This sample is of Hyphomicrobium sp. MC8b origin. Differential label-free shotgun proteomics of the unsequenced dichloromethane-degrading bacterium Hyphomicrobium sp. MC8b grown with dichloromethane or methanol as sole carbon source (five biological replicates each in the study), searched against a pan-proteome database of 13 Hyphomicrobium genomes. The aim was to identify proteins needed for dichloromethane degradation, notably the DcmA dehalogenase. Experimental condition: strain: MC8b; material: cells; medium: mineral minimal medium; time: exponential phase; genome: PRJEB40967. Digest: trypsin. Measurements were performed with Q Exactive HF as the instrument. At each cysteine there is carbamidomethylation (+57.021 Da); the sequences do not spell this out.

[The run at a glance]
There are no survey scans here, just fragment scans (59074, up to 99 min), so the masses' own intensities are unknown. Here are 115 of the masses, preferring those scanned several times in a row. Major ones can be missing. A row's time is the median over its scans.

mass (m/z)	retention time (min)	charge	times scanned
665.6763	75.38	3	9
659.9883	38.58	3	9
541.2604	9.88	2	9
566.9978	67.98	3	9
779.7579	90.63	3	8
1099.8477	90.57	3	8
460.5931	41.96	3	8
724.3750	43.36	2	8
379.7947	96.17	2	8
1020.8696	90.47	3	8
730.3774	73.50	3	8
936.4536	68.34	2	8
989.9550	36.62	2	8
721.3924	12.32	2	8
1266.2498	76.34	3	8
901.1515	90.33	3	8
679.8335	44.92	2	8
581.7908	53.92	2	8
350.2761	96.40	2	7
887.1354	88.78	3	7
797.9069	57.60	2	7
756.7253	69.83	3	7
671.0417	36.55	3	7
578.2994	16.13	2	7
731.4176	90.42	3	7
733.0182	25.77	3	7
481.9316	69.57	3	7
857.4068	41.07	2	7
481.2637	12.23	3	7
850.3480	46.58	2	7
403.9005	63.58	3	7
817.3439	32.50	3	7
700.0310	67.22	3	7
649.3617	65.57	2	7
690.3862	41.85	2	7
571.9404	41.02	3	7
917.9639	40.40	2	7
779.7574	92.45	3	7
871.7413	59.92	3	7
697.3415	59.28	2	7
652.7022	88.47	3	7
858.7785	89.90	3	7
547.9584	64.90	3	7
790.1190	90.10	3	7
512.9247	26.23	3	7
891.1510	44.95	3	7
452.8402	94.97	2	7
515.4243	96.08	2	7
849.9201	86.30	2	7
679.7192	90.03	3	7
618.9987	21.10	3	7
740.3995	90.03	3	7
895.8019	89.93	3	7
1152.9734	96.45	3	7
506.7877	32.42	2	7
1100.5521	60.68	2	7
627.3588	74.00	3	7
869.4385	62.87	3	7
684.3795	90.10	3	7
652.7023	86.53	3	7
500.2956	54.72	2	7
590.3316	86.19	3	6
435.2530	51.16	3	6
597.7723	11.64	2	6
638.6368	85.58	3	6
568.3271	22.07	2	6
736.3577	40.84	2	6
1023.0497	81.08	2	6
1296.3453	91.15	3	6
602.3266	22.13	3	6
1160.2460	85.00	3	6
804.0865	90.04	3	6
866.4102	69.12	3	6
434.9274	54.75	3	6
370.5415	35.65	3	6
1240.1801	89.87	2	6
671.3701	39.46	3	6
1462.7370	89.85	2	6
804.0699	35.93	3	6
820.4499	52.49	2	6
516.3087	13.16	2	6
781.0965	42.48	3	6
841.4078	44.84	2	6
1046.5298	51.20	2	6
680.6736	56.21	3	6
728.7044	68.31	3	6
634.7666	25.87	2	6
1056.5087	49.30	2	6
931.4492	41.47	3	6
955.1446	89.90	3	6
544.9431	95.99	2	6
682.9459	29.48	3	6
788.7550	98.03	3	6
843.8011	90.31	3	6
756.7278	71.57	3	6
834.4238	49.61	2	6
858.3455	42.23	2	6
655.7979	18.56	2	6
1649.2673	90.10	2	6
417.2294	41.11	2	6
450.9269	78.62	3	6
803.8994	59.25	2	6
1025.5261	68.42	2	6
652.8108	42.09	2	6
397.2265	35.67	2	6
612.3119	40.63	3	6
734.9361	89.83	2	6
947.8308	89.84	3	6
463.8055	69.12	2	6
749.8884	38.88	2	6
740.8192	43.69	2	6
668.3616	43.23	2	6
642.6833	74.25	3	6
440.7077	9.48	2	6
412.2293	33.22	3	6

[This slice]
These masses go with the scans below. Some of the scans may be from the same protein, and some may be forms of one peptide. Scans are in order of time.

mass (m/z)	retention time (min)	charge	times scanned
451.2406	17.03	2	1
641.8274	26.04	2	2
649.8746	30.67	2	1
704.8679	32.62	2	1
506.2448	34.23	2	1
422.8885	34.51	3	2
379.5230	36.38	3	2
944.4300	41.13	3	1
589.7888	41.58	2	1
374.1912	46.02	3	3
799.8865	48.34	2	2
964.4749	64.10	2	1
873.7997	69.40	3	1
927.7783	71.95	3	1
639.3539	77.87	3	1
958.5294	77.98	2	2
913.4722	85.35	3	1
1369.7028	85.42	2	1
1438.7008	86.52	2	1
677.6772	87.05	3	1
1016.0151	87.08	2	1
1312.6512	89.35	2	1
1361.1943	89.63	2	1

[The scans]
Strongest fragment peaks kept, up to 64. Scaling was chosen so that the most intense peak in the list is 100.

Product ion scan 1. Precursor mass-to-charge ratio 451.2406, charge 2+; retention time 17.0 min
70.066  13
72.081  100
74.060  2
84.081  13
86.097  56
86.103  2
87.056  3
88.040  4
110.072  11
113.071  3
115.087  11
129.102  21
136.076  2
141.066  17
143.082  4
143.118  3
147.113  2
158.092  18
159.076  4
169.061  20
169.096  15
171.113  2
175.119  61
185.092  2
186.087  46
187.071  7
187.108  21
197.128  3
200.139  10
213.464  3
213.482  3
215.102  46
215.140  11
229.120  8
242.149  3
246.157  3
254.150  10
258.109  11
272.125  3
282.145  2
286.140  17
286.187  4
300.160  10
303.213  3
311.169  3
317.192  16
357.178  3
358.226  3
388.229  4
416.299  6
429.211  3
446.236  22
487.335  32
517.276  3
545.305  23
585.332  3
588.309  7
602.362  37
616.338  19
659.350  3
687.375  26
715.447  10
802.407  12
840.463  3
Fragment matches:
- y1 +R, 175.119
- y2 +A, 246.157
- y3 +A, 317.192
- y4 +E, 446.236
- y5 +V, 545.305
- y6 +A, 616.338
- y7 +A, 687.375
- y8 +D, 802.407
- b2 +VD, 215.102
- b3 +A, 286.140
- b4 +A, 357.178
- y1-NH3, 158.092
- y4-NH3, 429.211
- y6-NH3 2+, 300.160
- a2, 187.108
- int(AA-CO), 115.087
- int(AA), 143.082
- int(AV-CO), 143.118
- int(DA-CO), 159.076
- int(AV), 171.113
- int(DA), 187.071
- int(VE), 229.120
- int(AAV), 242.149
- int(DAA), 258.109
- int(EAA), 272.125
- immonium V, 72.081
- immonium D, 88.040
Proposed sequence: VDAAVEAAR (high, 99%)
Source protein: Efflux pump membrane transporter (SAMN04488557_1866, A0A1I7NER9, Hyphomicrobium facile)

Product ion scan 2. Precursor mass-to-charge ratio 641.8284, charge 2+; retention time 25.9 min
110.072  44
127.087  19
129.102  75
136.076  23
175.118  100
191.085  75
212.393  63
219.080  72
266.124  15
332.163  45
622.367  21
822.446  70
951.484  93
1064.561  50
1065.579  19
Fragment matches:
- y1 +R, 175.118
- y5, 622.367
- y7 +AE, 822.446
- y8 +E, 951.484
- y9 +L, 1064.561
- b2 +M(ox)A, 219.080
- b3 +L, 332.163
- a2, 191.085
- immonium Y, 136.076
Proposed sequence: M(ox)ALEAEGYKVR (high, 99%)
Source protein: Two component transcriptional regulator, winged helix family (SAMN04488557_0409, A0A1I7MV67, Hyphomicrobium facile)

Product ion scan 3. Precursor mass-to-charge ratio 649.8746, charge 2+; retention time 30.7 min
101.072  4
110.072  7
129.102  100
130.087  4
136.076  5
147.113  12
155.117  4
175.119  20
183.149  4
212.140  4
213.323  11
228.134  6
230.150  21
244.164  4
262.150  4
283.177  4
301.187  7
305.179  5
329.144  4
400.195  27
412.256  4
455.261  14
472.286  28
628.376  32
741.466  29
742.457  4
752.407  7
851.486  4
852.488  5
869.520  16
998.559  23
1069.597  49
Fragment matches:
- y1 +R, 175.119
- y2 +S, 262.150
- y4 +PI, 472.286
- y6 +GV, 628.376
- y7 +L, 741.466
- y8 +Q, 869.520
- y9 +E, 998.559
- y10 +A, 1069.597
- b2 +TK, 230.150
- b3 +A, 301.187
- y4-NH3, 455.261
- y8-NH3, 852.488
- b2-H2O, 212.140
- b3-H2O, 283.177
- int(AEQ), 329.144
- immonium Q, 101.072
Proposed sequence: TKAEQLGVPISR (high, 99%)
Source protein: Efflux pump membrane transporter (SAMN04488557_1866, A0A1I7NER9, Hyphomicrobium facile)

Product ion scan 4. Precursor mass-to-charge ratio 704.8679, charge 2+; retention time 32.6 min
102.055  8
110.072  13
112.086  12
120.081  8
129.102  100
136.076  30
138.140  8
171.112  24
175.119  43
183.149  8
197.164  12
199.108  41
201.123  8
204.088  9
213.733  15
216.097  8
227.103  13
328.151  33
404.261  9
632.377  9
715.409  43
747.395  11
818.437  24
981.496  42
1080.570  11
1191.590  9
Fragment matches:
- y3 +RTK, 404.261
- y5 +ID, 632.377
- y6 +D, 747.395
- y7 +A, 818.437
- y8 +Y, 981.496
- y9 +V, 1080.570
- b2 +TP, 199.108
- b3 +E, 328.151
- y1-H2O, 129.102
- y10-H2O, 1191.590
- a2, 171.112
- int(PE), 227.103
- immonium E, 102.055
- immonium R-NH3, 112.086
- immonium Y, 136.076
Proposed sequence: TPEVYADIDRTK at M+1 (fairly high, 90%)
Source protein: Efflux pump membrane transporter (SAMN04488557_1866, A0A1I7NER9, Hyphomicrobium facile)

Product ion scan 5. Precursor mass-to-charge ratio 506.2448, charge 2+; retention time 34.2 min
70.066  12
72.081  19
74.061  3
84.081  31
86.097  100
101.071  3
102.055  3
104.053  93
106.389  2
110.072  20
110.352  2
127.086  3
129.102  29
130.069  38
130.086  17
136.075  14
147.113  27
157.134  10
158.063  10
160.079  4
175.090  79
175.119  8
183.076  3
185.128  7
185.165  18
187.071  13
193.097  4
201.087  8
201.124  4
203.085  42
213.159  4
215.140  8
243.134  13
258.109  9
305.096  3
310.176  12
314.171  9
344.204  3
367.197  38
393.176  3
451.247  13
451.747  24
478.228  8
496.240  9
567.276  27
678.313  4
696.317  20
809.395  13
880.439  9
Fragment matches:
- y1 +K, 147.113
- y2 +Y, 310.176
- y3 +G, 367.197
- y4 +E, 496.240
- y5 +A, 567.276
- y6 +E, 696.317
- y7 +L, 809.395
- y8 +A, 880.439
- b2 +MA, 203.085
- y1-H2O, 129.102
- y1-NH3, 130.086
- y4-H2O, 478.228
- y6-H2O, 678.313
- a2, 175.090
- int(AL-CO), 157.134
- int(EA-H2O), 183.076
- int(AL), 185.128
- int(EG), 187.071
- int(EA), 201.087
- int(LE-CO), 215.140
- int(LE), 243.134
- int(AEG), 258.109
- int(ALE), 314.171
- immonium K-NH3, 84.081
- immonium L/I, 86.097
- immonium E, 102.055
- immonium M, 104.053
- immonium Y, 136.075
Proposed sequence: MALEAEGYK (high, 99%)
Source protein: Two component transcriptional regulator, winged helix family (SAMN04488557_0409, A0A1I7MV67, Hyphomicrobium facile)

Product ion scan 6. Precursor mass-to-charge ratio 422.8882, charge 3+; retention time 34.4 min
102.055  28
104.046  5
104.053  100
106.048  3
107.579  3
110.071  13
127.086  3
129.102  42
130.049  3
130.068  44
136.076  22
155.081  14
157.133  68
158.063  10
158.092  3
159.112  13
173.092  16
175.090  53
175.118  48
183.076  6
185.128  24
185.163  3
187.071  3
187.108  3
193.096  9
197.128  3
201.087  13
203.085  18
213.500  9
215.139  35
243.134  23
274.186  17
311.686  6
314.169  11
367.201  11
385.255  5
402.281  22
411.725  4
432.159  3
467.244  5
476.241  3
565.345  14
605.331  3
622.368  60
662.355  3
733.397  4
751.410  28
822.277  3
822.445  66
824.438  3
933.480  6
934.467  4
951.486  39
Relative to scan 2, the neutral mass is about 16.00 Da lighter. Shared peaks include scan 2's y1, y5, y7 and y8. Shifted by that mass: scan 2's b2 to 203.085.
Fragment matches:
- y1 +R, 175.118
- y2 +V, 274.186
- y3 +K, 402.281
- y4 +Y, 565.345
- y5 +G, 622.368
- y5 2+, 311.686
- y6 +E, 751.410
- y7 +A, 822.445
- y7 2+, 411.725
- y8 +E, 951.486
- y8 2+, 476.241
- b2 +MA, 203.085
- y1-NH3, 158.092
- y3-NH3, 385.255
- y5-NH3, 605.331
- y6-H2O, 733.397
- y6-H2O 2+, 367.201
- y8-H2O, 933.480
- y8-NH3, 934.467
- y8-H2O 2+, 467.244
- a2, 175.090
- int(AL-CO), 157.133
- int(EA-CO), 173.092
- int(EA-H2O), 183.076
- int(AL), 185.128
- int(EG), 187.071
- int(EA), 201.087
- int(LE-CO), 215.139
- int(LE), 243.134
- int(ALE), 314.169
- immonium E, 102.055
- immonium M, 104.053
- immonium Y, 136.076
Proposed sequence: MALEAEGYKVR (high, 99%)
Source protein: Two component transcriptional regulator, winged helix family (SAMN04488557_0409, A0A1I7MV67, Hyphomicrobium facile)

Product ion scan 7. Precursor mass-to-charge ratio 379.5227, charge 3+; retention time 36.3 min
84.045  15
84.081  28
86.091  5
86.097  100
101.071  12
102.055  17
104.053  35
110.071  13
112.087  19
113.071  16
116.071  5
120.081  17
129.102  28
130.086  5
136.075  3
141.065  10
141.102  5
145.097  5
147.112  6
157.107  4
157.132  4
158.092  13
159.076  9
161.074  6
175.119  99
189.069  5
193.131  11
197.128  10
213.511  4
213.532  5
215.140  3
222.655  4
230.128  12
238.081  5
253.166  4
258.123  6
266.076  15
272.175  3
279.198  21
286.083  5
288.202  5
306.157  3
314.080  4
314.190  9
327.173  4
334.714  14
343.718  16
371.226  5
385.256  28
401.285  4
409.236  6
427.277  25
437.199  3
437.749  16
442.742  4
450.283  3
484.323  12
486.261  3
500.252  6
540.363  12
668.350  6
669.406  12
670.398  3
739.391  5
Fragment matches:
- y1 +R, 175.119
- y3 2+ +LR, 222.655
- y4 2+ +L, 279.198
- y5 2+ +E, 343.718
- y6 2+ +M, 409.236
- y7 2+ +G, 437.749
- y1-H2O, 157.107
- y1-NH3, 158.092
- y2-NH3, 314.190
- y3-NH3, 427.277
- y4-NH3, 540.363
- y5-NH3, 669.406
- y5-H2O 2+, 334.714
- y8-H2O 2+, 486.261
- int(GM-CO), 161.074
- int(GM), 189.069
- immonium E-H2O, 84.045
- immonium L/I, 86.097
- immonium E, 102.055
- immonium M, 104.053
- immonium R-NH3, 112.087
Proposed sequence: M(ox)DGMELLRR (high, 99%)
Source protein: Two component transcriptional regulator, winged helix family (SAMN04488557_0409, A0A1I7MV67, Hyphomicrobium facile)

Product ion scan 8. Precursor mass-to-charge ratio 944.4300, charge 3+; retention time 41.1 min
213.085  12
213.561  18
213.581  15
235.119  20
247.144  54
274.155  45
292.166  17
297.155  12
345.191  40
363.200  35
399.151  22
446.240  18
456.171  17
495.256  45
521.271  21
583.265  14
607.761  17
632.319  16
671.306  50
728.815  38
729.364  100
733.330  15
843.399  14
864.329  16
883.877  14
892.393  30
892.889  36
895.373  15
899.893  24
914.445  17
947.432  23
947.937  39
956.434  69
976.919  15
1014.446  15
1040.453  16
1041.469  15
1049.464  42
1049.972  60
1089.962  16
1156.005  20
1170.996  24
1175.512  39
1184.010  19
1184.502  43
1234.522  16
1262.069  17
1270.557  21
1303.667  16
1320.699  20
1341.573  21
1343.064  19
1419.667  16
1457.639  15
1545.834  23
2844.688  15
Fragment matches: -
Proposed sequence: no peptide assigned

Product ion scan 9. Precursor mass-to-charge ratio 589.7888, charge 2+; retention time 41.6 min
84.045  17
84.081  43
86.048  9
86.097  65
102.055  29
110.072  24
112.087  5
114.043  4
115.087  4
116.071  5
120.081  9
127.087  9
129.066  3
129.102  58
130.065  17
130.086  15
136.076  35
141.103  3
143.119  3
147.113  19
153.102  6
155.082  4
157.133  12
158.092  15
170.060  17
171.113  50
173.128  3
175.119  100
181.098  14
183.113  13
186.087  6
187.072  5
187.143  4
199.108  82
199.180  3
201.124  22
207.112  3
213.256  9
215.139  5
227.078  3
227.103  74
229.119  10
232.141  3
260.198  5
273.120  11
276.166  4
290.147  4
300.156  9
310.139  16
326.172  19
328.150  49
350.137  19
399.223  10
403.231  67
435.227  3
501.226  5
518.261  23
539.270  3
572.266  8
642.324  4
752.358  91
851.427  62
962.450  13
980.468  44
Fragment matches:
- y1 +R, 175.119
- y2 +D, 290.147
- y3 +I, 403.231
- y4 +D, 518.261
- y6 +YA, 752.358
- y7 +V, 851.427
- y8 +E, 980.468
- y9 2+ +P, 539.270
- b2 +TP, 199.108
- b3 +E, 328.150
- y1-NH3, 158.092
- y2-NH3, 273.120
- y4-NH3, 501.226
- y8-H2O, 962.450
- b2-H2O, 181.098
- b3-H2O, 310.139
- b5-H2O, 572.266
- a2, 171.113
- a3, 300.156
- int(AD), 187.072
- int(EV-CO), 201.124
- int(PE), 227.103
- int(EV), 229.119
- int(PEV), 326.172
- int(YAD), 350.137
- immonium E-H2O, 84.045
- immonium L/I, 86.097
- immonium E, 102.055
- immonium R-NH3, 112.087
- immonium Y, 136.076
Proposed sequence: TPEVYADIDR (high, 99%)
Source protein: Efflux pump membrane transporter (SAMN04488557_1866, A0A1I7NER9, Hyphomicrobium facile)

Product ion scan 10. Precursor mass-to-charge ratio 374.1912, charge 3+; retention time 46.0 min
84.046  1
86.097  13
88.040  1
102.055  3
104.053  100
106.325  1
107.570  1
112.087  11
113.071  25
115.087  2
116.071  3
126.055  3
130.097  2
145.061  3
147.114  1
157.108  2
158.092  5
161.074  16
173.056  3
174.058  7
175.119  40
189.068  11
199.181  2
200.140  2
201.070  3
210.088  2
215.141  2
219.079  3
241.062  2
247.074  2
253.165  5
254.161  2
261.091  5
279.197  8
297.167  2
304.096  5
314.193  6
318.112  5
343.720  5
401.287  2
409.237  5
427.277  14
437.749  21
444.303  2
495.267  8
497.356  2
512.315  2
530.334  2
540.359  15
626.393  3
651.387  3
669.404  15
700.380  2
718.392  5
Compared with scan 7, this peptide measures about 15.99 Da lighter. Recurring here: that scan's y1, y4 2+, y5 2+, y6 2+ and y7 2+.
Fragment matches:
- y1 +R, 175.119
- y3 +LR, 444.303
- y4 2+ +L, 279.197
- y5 2+ +E, 343.720
- y6 2+ +M, 409.237
- y7 2+ +G, 437.749
- y8 2+ +D, 495.267
- b2 +MD, 247.074
- b3 +G, 304.096
- y1-H2O, 157.108
- y1-NH3, 158.092
- y2-NH3, 314.193
- y3-NH3, 427.277
- y4-NH3, 540.359
- y5-NH3, 669.404
- a2, 219.079
- int(DG-CO), 145.061
- int(GM-CO), 161.074
- int(DG), 173.056
- int(GM), 189.068
- int(ME), 261.091
- int(GME), 318.112
- int(ELLR), 512.315
- immonium E-H2O, 84.046
- immonium L/I, 86.097
- immonium D, 88.040
- immonium E, 102.055
- immonium M, 104.053
- immonium R-NH3, 112.087
Proposed sequence: MDGMELLRR (high, 99%)
Source protein: Two component transcriptional regulator, winged helix family (SAMN04488557_0409, A0A1I7MV67, Hyphomicrobium facile)

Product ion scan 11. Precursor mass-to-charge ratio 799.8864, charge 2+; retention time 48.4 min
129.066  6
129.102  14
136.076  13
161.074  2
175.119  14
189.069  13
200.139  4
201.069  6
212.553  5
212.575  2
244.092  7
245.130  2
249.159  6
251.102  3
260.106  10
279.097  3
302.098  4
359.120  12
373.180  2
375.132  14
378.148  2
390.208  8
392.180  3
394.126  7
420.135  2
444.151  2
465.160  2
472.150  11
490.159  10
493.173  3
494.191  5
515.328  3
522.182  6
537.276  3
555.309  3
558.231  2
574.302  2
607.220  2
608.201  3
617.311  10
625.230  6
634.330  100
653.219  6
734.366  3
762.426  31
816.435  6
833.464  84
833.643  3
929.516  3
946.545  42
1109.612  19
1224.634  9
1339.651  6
Fragment matches:
- y1 +R, 175.119
- y3 +SQ, 390.208
- y4 +F, 537.276
- y5 +P, 634.330
- y6 +K, 762.426
- y7 +A, 833.464
- y8 +I, 946.545
- y9 +Y, 1109.612
- y9 2+, 555.309
- y10 +D, 1224.634
- y11 +D, 1339.651
- y13 2+ +GA, 734.366
- b2 +MG, 189.069
- b3 +A, 260.106
- b4 +D, 375.132
- b5 +D, 490.159
- b6 +Y, 653.219
- y3-NH3, 373.180
- y5-NH3, 617.311
- y7-NH3, 816.435
- y8-NH3, 929.516
- b5-H2O, 472.150
- a2, 161.074
- a6, 625.230
- int(GA), 129.066
- int(AK), 200.139
- int(GAD), 244.092
- int(PF), 245.130
- int(DY-CO), 251.102
- int(DY), 279.097
- int(ADD), 302.098
- int(GADD), 359.120
- int(DYI), 392.180
- int(DDY), 394.126
- int(ADDY), 465.160
- immonium Y, 136.076
Proposed sequence: MGADDYIAKPFSQR (high, 99%)
Source protein: Two component transcriptional regulator, winged helix family (SAMN04488557_0409, A0A1I7MV67, Hyphomicrobium facile)

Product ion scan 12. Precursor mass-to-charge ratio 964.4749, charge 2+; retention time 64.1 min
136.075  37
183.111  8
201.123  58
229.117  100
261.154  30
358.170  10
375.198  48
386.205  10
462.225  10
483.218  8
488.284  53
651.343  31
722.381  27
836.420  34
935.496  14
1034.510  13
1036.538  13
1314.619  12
Fragment matches:
- y2 +NK, 261.154
- y3 +N, 375.198
- y4 +L, 488.284
- y5 +Y, 651.343
- y6 +A, 722.381
- y7 +N, 836.420
- y8 +V, 935.496
- y9 +T, 1036.538
- y11 +DY, 1314.619
- b2 +VE, 229.117
- y3-NH3, 358.170
- a2, 201.123
- int(LGSQ), 386.205
- immonium Y, 136.075
Proposed sequence: VELGSQDYTVNAYLNNK (high, 99%)
Source protein: Efflux pump membrane transporter (SAMN04488557_1866, A0A1I7NER9, Hyphomicrobium facile)

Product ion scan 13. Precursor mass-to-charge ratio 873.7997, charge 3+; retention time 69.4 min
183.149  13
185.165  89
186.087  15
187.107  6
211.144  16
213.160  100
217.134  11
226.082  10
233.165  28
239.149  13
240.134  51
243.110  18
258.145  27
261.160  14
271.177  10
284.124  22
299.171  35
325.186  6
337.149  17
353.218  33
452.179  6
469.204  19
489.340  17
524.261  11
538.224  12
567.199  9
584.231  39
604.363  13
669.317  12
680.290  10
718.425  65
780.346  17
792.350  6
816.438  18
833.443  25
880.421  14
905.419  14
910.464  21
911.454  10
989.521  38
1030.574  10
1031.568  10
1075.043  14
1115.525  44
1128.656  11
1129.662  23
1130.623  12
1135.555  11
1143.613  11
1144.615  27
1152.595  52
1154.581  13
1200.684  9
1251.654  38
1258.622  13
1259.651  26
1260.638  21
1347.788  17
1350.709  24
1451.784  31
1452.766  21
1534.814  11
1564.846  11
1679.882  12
Fragment matches: -
Proposed sequence: no confident match

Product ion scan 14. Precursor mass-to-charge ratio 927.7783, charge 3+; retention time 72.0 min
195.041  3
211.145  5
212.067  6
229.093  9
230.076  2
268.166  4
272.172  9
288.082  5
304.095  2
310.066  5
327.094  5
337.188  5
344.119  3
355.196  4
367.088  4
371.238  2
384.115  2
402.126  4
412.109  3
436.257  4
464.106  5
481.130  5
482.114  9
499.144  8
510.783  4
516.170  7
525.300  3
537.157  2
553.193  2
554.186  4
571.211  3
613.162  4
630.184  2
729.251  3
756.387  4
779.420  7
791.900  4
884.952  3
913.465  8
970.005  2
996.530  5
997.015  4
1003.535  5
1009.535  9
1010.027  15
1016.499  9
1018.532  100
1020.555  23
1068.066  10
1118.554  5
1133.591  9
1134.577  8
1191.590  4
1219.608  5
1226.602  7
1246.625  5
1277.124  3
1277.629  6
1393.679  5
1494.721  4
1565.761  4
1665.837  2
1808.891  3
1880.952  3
Fragment matches:
- y2 +PR, 272.172
- y3 +V, 371.238
- y9, 1020.555
- y9 2+, 510.783
- y13 2+, 756.387
- y14 2+ +A, 791.900
- y16 2+ +SV, 884.952
- y17 2+ +G, 913.465
- y18 2+ +I, 970.005
- y19 2+ +P, 1018.532
- y20 2+ +V, 1068.066
- y21 2+ +M, 1133.591
- y23 2+ +GD, 1219.608
- y24 2+ +D, 1277.124
- b2 +NN, 229.093
- b3 +D, 344.119
- b5 +GD, 516.170
- y5-NH3 2+, 337.188
- y9-NH3, 1003.535
- y10-NH3, 1118.554
- y11-NH3, 1246.625
- y12-NH3, 1393.679
- y13-NH3, 1494.721
- y14-NH3, 1565.761
- y17-NH3, 1808.891
- y19-H2O 2+, 1009.535
- y19-NH3 2+, 1010.027
- b2-NH3, 212.067
- b3-NH3, 327.094
- b4-NH3, 384.115
- b5-NH3, 499.144
- b6-NH3, 630.184
- b7-NH3, 729.251
- int(PI), 211.145
- int(ND), 230.076
- int(PIG), 268.166
- int(DGD), 288.082
- int(GDM), 304.095
- int(PIGS), 355.196
- int(NDGD), 402.126
- int(PIGSVA), 525.300
- y24 2+ 13C, 1277.629
Proposed sequence: NNDGDMVPIGSVATFQDTTGAYRVPR (high, 99%)
Source protein: Efflux pump membrane transporter (SAMN04488557_1866, A0A1I7NER9, Hyphomicrobium facile)

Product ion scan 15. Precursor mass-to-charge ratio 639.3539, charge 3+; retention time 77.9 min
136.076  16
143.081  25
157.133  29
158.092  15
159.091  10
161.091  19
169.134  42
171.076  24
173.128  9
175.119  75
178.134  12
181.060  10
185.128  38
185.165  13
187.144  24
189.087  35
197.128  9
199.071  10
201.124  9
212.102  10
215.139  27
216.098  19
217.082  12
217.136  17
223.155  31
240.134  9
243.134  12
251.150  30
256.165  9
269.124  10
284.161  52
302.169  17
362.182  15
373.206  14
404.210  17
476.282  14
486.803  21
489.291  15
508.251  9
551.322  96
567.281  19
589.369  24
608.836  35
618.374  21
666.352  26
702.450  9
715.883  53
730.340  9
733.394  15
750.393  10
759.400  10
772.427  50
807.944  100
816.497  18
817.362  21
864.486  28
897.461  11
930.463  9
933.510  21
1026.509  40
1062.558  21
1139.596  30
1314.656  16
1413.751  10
Fragment matches:
- y1 +R, 175.119
- y4 +TSL, 476.282
- y5 +L, 589.369
- y6 +I, 702.450
- y7 +N, 816.497
- y8 2+ +R, 486.803
- y9 2+ +E, 551.322
- y10 2+ +D, 608.836
- y11 2+ +D, 666.352
- y12 2+ +V, 715.883
- y13 2+ +L, 772.427
- y14 2+ +A, 807.944
- y15 2+ +I, 864.486
- b2 +ST, 189.087
- b3 +I, 302.169
- b4 +A, 373.206
- y1-NH3, 158.092
- y11-NH3, 1314.656
- b2-H2O, 171.076
- b3-H2O, 284.161
- a2, 161.091
- int(IA-CO), 157.133
- int(SL-CO), 173.128
- int(IA), 185.128
- int(TI-CO), 187.144
- int(TI-H2O), 197.128
- int(SL), 201.124
- int(TI), 215.139
Proposed sequence: STIALVDDERNILTSLR (high, 99%)
Source protein: Two component transcriptional regulator, winged helix family (SAMN04488557_0409, A0A1I7MV67, Hyphomicrobium facile)

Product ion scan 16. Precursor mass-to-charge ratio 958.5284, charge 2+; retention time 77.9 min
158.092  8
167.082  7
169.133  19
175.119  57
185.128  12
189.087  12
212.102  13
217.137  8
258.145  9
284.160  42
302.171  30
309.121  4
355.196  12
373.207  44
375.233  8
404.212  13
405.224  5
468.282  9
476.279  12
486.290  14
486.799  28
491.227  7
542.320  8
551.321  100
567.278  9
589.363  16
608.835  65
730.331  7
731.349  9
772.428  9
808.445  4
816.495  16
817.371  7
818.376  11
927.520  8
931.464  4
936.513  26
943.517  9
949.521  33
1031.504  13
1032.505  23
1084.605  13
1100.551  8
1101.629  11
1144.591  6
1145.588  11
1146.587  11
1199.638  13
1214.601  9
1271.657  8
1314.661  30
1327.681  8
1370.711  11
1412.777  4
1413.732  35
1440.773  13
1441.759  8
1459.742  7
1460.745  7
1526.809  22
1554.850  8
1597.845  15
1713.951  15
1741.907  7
The same neutral mass as scan 15, in a different charge state and at about the same time. The peaks in common include scan 15's y1, y4, y5, y7, y8 2+, y9 2+, y10 2+ and y13 2+.
Fragment matches:
- y1 +R, 175.119
- y3 +SL, 375.233
- y4 +T, 476.279
- y5 +L, 589.363
- y7 +NI, 816.495
- y8 2+ +R, 486.799
- y9 +E, 1101.629
- y9 2+, 551.321
- y10 2+ +D, 608.835
- y13 2+ +LVD, 772.428
- b2 +ST, 189.087
- b3 +I, 302.171
- b4 +A, 373.207
- b5 +L, 486.290
- b10, 1100.551
- b11 +N, 1214.601
- b12 +I, 1327.681
- b13 +L, 1440.773
- b16 +TSL, 1741.907
- y1-NH3, 158.092
- y9-NH3, 1084.605
- y9-H2O 2+, 542.320
- y10-NH3, 1199.638
- y11-NH3, 1314.661
- y12-NH3, 1413.732
- y13-NH3, 1526.809
- y14-NH3, 1597.845
- b3-H2O, 284.160
- b4-H2O, 355.196
- b5-H2O, 468.282
- a13, 1412.777
- parent-H2O 2+, 949.521
- int(IA), 185.128
Proposed sequence: STIALVDDERNILTSLR (high, 99%)
Source protein: Two component transcriptional regulator, winged helix family (SAMN04488557_0409, A0A1I7MV67, Hyphomicrobium facile)

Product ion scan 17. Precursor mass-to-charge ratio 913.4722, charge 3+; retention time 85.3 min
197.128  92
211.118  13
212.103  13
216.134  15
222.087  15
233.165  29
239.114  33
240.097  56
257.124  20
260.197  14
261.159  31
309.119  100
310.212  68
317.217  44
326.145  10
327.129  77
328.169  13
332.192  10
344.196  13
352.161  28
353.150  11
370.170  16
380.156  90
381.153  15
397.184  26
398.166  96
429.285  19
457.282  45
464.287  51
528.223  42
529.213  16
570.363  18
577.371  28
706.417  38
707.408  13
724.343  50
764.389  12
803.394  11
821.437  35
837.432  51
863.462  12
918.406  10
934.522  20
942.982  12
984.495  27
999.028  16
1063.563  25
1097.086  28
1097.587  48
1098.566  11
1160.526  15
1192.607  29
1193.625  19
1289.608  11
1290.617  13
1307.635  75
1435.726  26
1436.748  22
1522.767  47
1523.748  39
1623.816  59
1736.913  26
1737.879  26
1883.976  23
Fragment matches:
- y2 +LK, 260.197
- y3 +G, 317.217
- y4 +F, 464.287
- y5 +L, 577.371
- y6 +E, 706.417
- y7 +D, 821.437
- y8 +I, 934.522
- y9 +E, 1063.563
- y10 +E, 1192.607
- y11 +D, 1307.635
- y12 +K, 1435.726
- y13 +S, 1522.767
- y14 +T, 1623.816
- y15 +L, 1736.913
- y16 +F, 1883.976
- y17 2+ +I, 999.028
- y19 2+ +PV, 1097.086
- b2 +QQ, 257.124
- y11-NH3, 1290.617
- y14-H2O 2+, 803.394
- b2-H2O, 239.114
- b2-NH3, 240.097
- b3-H2O, 326.145
- b3-NH3, 327.129
- b4-H2O, 397.184
- b4-NH3, 398.166
- b5-H2O, 528.223
- b5-NH3, 529.213
- b7-H2O, 724.343
- b8-H2O, 837.432
- b9-H2O, 984.495
- b10-H2O, 1097.587
- b10-NH3, 1098.566
- int(PV), 197.128
- int(SK), 216.134
- int(IF-CO), 233.165
- int(IF), 261.159
- int(PVI), 310.212
- int(MPV), 328.169
- int(PVIF), 457.282
- int(PVIFL), 570.363
Proposed sequence: QQSAMPVIFLTSKDEEIDELFGLK (high, 99%)
Source protein: Two component transcriptional regulator, winged helix family (SAMN04488557_0409, A0A1I7MV67, Hyphomicrobium facile)

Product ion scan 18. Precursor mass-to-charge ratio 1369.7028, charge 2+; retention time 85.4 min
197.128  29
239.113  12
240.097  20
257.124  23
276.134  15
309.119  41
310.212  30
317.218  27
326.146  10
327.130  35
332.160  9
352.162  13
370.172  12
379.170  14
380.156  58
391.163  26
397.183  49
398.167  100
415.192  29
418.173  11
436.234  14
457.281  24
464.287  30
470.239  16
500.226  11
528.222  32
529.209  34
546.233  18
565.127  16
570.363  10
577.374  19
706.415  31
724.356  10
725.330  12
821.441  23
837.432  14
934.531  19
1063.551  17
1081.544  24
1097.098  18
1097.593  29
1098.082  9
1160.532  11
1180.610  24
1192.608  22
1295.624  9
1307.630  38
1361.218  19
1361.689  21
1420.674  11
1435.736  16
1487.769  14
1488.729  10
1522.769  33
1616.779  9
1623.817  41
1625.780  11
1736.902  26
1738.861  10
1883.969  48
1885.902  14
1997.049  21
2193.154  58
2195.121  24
The same neutral mass as scan 17, at another charge and at about the same time. The peaks in common include that scan's y10, y11, y12, y13, y14, y15, y16 and y19 2+.
Fragment matches:
- y3 +GLK, 317.218
- y4 +F, 464.287
- y5 +L, 577.374
- y6 +E, 706.415
- y7 +D, 821.441
- y8 +I, 934.531
- y9 +E, 1063.551
- y10 +E, 1192.608
- y11 +D, 1307.630
- y12 +K, 1435.736
- y13 +S, 1522.769
- y14 +T, 1623.817
- y15 +L, 1736.902
- y16 +F, 1883.969
- y17 +I, 1997.049
- y19 +PV, 2193.154
- y19 2+, 1097.098
- b2 +QQ, 257.124
- b4 +SA, 415.192
- b5 +M, 546.233
- b2-H2O, 239.113
- b2-NH3, 240.097
- b3-H2O, 326.146
- b3-NH3, 327.130
- b4-H2O, 397.183
- b4-NH3, 398.167
- b5-H2O, 528.222
- b5-NH3, 529.209
- b7-H2O, 724.356
- b7-NH3, 725.330
- b8-H2O, 837.432
- b10-H2O, 1097.593
- int(PV), 197.128
- int(PVI), 310.212
- int(QSAM), 418.173
- int(PVIF), 457.281
- int(PVIFL), 570.363
Proposed sequence: QQSAMPVIFLTSKDEEIDELFGLK (high, 99%)
Source protein: Two component transcriptional regulator, winged helix family (SAMN04488557_0409, A0A1I7MV67, Hyphomicrobium facile)

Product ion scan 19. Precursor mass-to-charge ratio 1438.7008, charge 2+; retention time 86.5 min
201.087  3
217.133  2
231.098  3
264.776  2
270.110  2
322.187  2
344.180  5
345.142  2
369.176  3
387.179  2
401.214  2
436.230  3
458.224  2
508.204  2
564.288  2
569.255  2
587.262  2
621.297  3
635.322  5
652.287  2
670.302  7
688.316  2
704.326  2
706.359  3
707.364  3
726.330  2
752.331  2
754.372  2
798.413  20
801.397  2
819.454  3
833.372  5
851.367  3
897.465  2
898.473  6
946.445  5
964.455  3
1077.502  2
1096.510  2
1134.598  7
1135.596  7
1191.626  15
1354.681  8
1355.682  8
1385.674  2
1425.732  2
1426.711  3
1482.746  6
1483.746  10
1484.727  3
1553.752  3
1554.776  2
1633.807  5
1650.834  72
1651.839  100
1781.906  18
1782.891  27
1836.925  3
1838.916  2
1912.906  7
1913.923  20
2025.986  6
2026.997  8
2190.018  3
Fragment matches:
- y2 +FR, 322.187
- y3 +N, 436.230
- y4 +Q, 564.288
- y5 +A, 635.322
- y6 +A, 706.359
- y7 +L, 819.454
- y10 +PAF, 1134.598
- y11 +G, 1191.626
- y12 +Y, 1354.681
- y13 +A, 1425.732
- y14 +G, 1482.746
- y16 +PA, 1650.834
- y17 +M, 1781.906
- y18 +M, 1912.906
- y19 +L, 2025.986
- y16-NH3, 1633.807
- y6 13C, 707.364
- y10 13C, 1135.596
- y12 13C, 1355.682
- y14 13C, 1483.746
- y16 13C, 1651.839
- y18 13C, 1913.923
- y19 13C, 2026.997
Proposed sequence: AQLADDAYLMMPAGAYGPAFLAAQNFR at M+3 (fairly high, 95%) or AQ(deam)LADDAYLMMPAGAYGPAFLAAQNFR at M+2 (very low, 5%)
Source protein: Lytic murein transglycosylase (SAMN04488557_0565, A0A1I7MWJ3, Hyphomicrobium facile)

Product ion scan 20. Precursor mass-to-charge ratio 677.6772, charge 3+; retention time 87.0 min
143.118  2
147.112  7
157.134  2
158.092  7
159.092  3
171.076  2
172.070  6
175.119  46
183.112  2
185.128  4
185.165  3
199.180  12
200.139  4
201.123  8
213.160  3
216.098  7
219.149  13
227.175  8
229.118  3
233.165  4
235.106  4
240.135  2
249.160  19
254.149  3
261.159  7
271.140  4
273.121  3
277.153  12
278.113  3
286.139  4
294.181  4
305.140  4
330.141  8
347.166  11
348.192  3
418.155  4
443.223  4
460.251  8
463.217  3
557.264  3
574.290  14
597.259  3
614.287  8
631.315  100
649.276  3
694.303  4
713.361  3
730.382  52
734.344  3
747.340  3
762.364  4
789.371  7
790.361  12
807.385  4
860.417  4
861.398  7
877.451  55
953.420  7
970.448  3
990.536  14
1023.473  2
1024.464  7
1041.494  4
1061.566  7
Fragment matches:
- y1 +R, 175.119
- y3 +GD, 347.166
- y4 +L, 460.251
- y5 +N, 574.290
- y6 +G, 631.315
- y7 +V, 730.382
- y8 +F, 877.451
- y9 +L, 990.536
- y10 +A, 1061.566
- b2 +LY, 277.153
- b6, 694.303
- b7 +L, 807.385
- b8 +Y, 970.448
- b9 +A, 1041.494
- y1-NH3, 158.092
- y2-NH3, 273.121
- y3-NH3, 330.141
- y4-NH3, 443.223
- y5-NH3, 557.264
- y6-NH3, 614.287
- y7-NH3, 713.361
- y8-NH3, 860.417
- b7-H2O, 789.371
- b7-NH3, 790.361
- b8-NH3, 953.420
- b9-H2O, 1023.473
- b9-NH3, 1024.464
- a2, 249.160
- int(AL-CO), 157.134
- int(GN), 172.070
- int(AL), 185.128
- int(DL-CO), 201.123
- int(NT), 216.098
- int(DL), 229.118
- int(LF-CO), 233.165
- int(YA), 235.106
- int(LF), 261.159
- int(VGN), 271.140
- int(YN), 278.113
- int(LGD), 286.139
- int(LYA), 348.192
- int(NTSD), 418.155
- int(DLYA), 463.217
Proposed sequence: LYNTSDLYALFVGNLGDR (high, 99%)
Source protein: Lytic murein transglycosylase (SAMN04488557_0565, A0A1I7MWJ3, Hyphomicrobium facile)

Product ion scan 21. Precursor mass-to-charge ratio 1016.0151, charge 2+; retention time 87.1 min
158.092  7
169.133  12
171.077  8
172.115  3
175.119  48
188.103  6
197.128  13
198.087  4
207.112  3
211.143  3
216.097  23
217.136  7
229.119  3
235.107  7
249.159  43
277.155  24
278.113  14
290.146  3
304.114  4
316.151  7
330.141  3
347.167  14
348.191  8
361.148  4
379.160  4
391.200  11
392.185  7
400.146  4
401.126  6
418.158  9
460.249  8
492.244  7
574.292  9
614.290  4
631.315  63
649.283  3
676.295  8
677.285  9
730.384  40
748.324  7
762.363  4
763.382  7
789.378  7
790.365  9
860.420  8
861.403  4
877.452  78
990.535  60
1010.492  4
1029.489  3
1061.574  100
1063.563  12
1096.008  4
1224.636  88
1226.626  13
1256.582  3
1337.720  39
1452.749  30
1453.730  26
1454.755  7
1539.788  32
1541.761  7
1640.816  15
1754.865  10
The same neutral mass as scan 20, at another charge and at about the same time. Shared peaks include that scan's y3, y4, y5, y6, y7, y8, y9 and y10.
Fragment matches:
- y1 +R, 175.119
- y2 +D, 290.146
- y3 +G, 347.167
- y4 +L, 460.249
- y5 +N, 574.292
- y6 +G, 631.315
- y7 +V, 730.384
- y8 +F, 877.452
- y9 +L, 990.535
- y10 +A, 1061.574
- y11 +Y, 1224.636
- y12 +L, 1337.720
- y13 +D, 1452.749
- y14 +S, 1539.788
- y15 +T, 1640.816
- y16 +N, 1754.865
- b2 +LY, 277.155
- b3 +N, 391.200
- b4 +T, 492.244
- y1-NH3, 158.092
- y3-NH3, 330.141
- y6-NH3, 614.290
- y8-NH3, 860.420
- b6-H2O, 676.295
- b7-H2O, 789.378
- b7-NH3, 790.365
- a2, 249.159
- int(NT-CO), 188.103
- int(NT-H2O), 198.087
- int(YA-CO), 207.112
- int(NT), 216.097
- int(DL), 229.119
- int(YA), 235.107
- int(YN), 278.113
- int(TSD), 304.114
- int(SDL), 316.151
- int(LYA), 348.191
- int(YNT-H2O), 361.148
- int(YNT), 379.160
- int(NTSD), 418.158
Proposed sequence: LYNTSDLYALFVGNLGDR (high, 99%)
Source protein: Lytic murein transglycosylase (SAMN04488557_0565, A0A1I7MWJ3, Hyphomicrobium facile)

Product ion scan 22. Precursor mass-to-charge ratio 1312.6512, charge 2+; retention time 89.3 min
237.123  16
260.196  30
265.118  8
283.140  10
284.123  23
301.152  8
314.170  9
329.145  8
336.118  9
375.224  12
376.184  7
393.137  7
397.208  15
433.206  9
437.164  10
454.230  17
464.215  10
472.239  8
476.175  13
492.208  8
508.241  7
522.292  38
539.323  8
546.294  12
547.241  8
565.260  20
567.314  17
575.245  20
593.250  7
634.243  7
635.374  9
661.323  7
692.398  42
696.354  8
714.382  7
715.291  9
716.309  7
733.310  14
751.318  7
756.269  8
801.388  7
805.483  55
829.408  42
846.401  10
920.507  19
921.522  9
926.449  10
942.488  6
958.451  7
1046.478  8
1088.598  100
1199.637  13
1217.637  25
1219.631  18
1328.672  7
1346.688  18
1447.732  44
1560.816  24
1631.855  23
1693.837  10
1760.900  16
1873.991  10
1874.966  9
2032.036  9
Fragment matches:
- y2 +IK, 260.196
- y3 +D, 375.224
- y4 +F, 522.292
- y5 +I, 635.374
- y6 +G, 692.398
- y7 +L, 805.483
- y8 +D, 920.507
- y10 +PA, 1088.598
- y11 +E, 1217.637
- y12 +E, 1346.688
- y13 +T, 1447.732
- y14 +L, 1560.816
- y15 +A, 1631.855
- y16 +E, 1760.900
- y17 +L, 1873.991
- y19 +SA, 2032.036
- b2 +TY, 265.118
- b4 +GD, 437.164
- b6 +GV, 593.250
- b8 +SA, 751.318
- y11-H2O, 1199.637
- y12-H2O, 1328.672
- b5-H2O, 476.175
- b6-H2O, 575.245
- b8-H2O, 733.310
- b9-H2O, 846.401
- b11-H2O, 1046.478
- a2, 237.123
- a6, 565.260
- int(PAD), 284.123
- int(ALE), 314.170
- int(GDGV), 329.145
- int(YGD), 336.118
- int(IFD), 376.184
- int(PADL), 397.208
- int(GIFD), 433.206
- int(PADLG), 454.230
- int(PADLGI), 567.314
Proposed sequence: TYGDGVSALEALTEEPADLGIFDIK (high, 99%)
Source protein: Two component transcriptional regulator, winged helix family (SAMN04488557_0409, A0A1I7MV67, Hyphomicrobium facile)

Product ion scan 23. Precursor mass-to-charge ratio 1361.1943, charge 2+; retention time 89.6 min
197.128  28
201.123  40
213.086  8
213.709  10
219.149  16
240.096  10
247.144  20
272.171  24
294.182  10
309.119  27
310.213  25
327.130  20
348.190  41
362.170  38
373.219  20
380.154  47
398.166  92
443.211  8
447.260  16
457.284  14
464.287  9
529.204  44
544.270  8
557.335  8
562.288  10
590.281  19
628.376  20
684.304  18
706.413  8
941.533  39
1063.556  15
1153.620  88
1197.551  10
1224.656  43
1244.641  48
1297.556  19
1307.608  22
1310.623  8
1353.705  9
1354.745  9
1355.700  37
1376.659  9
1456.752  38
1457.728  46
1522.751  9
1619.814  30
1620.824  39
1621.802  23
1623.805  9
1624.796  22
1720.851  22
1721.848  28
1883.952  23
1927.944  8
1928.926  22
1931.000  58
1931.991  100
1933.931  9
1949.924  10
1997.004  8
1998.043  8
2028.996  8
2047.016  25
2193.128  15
Against scan 18, this peptide measures about 17.02 Da lighter. Recurring here: scan 18's y4, y6, y9, y11, y13, y14, y16 and y19. Moved by the same mass: that scan's b4 to 398.166, b5 to 529.204.
Fragment matches:
- y4, 464.287
- y6 +EL, 706.413
- y9 +EID, 1063.556
- y11 +DE, 1307.608
- y13 +SK, 1522.751
- y14 +T, 1623.805
- y16 +FL, 1883.952
- y17 +I, 1997.004
- y19 +PV, 2193.128
- b2 +(pyro)-QQ, 240.096
- b3 +S, 327.130
- b4 +A, 398.166
- b5 +M, 529.204
- y4-NH3, 447.260
- b3-H2O, 309.119
- b4-H2O, 380.154
- int(PVI), 310.213
Proposed sequence: (pyro)-QQSAMPVIFLTSKDEEIDELFGLK (fairly high, 90%)
Source protein: Two component transcriptional regulator, winged helix family (SAMN04488557_0409, A0A1I7MV67, Hyphomicrobium facile)

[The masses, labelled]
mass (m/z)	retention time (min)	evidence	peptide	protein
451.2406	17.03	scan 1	VDAAVEAAR	Efflux pump membrane transporter (A0A1I7NER9)
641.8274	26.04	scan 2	M(ox)ALEAEGYKVR	Two component transcriptional regulator, winged helix family (A0A1I7MV67)
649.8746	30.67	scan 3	TKAEQLGVPISR	Efflux pump membrane transporter (A0A1I7NER9)
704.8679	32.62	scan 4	TPEVYADIDRTK at M+1	Efflux pump membrane transporter (A0A1I7NER9)
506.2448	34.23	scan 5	MALEAEGYK	Two component transcriptional regulator, winged helix family (A0A1I7MV67)
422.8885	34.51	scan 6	MALEAEGYKVR	Two component transcriptional regulator, winged helix family (A0A1I7MV67)
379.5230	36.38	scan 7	M(ox)DGMELLRR	Two component transcriptional regulator, winged helix family (A0A1I7MV67)
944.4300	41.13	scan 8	not assigned	-
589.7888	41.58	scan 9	TPEVYADIDR	Efflux pump membrane transporter (A0A1I7NER9)
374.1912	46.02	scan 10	MDGMELLRR	Two component transcriptional regulator, winged helix family (A0A1I7MV67)
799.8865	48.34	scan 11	MGADDYIAKPFSQR	Two component transcriptional regulator, winged helix family (A0A1I7MV67)
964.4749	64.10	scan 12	VELGSQDYTVNAYLNNK	Efflux pump membrane transporter (A0A1I7NER9)
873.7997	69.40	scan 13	not assigned	-
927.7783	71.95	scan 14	NNDGDMVPIGSVATFQDTTGAYRVPR	Efflux pump membrane transporter (A0A1I7NER9)
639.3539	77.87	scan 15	STIALVDDERNILTSLR	Two component transcriptional regulator, winged helix family (A0A1I7MV67)
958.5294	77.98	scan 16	STIALVDDERNILTSLR	Two component transcriptional regulator, winged helix family (A0A1I7MV67)
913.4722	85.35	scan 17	QQSAMPVIFLTSKDEEIDELFGLK	Two component transcriptional regulator, winged helix family (A0A1I7MV67)
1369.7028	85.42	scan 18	QQSAMPVIFLTSKDEEIDELFGLK	Two component transcriptional regulator, winged helix family (A0A1I7MV67)
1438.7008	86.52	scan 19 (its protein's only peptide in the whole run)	AQLADDAYLMMPAGAYGPAFLAAQNFR at M+3	Lytic murein transglycosylase (A0A1I7MWJ3) (rests on one peptide)
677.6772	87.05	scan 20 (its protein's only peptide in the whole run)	LYNTSDLYALFVGNLGDR	Lytic murein transglycosylase (A0A1I7MWJ3) (rests on one peptide)
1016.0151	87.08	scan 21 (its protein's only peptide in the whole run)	LYNTSDLYALFVGNLGDR	Lytic murein transglycosylase (A0A1I7MWJ3) (rests on one peptide)
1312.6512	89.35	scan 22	TYGDGVSALEALTEEPADLGIFDIK	Two component transcriptional regulator, winged helix family (A0A1I7MV67)
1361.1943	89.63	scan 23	(pyro)-QQSAMPVIFLTSKDEEIDELFGLK	Two component transcriptional regulator, winged helix family (A0A1I7MV67)

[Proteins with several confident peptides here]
- Scans 1, 3, 4, 9, 12 and 14: 6 peptides of Efflux pump membrane transporter (SAMN04488557_1866, A0A1I7NER9, Hyphomicrobium facile). These scans cover residues 271-287, 734-755, 803-828 and 971-979 of its 1064 residues.
- Scans 2, 5, 6, 7, 10, 11, 15, 16, 17, 18, 22 and 23: 7 peptides of Two component transcriptional regulator, winged helix family (SAMN04488557_0409, A0A1I7MV67, Hyphomicrobium facile). These scans cover residues 5-57, 61-69 and 72-109 of its 234 residues.
- Scans 19, 20 and 21: 2 peptides of Lytic murein transglycosylase (SAMN04488557_0565, A0A1I7MWJ3, Hyphomicrobium facile). These scans cover residues 290-316 and 320-337 of its 417 residues.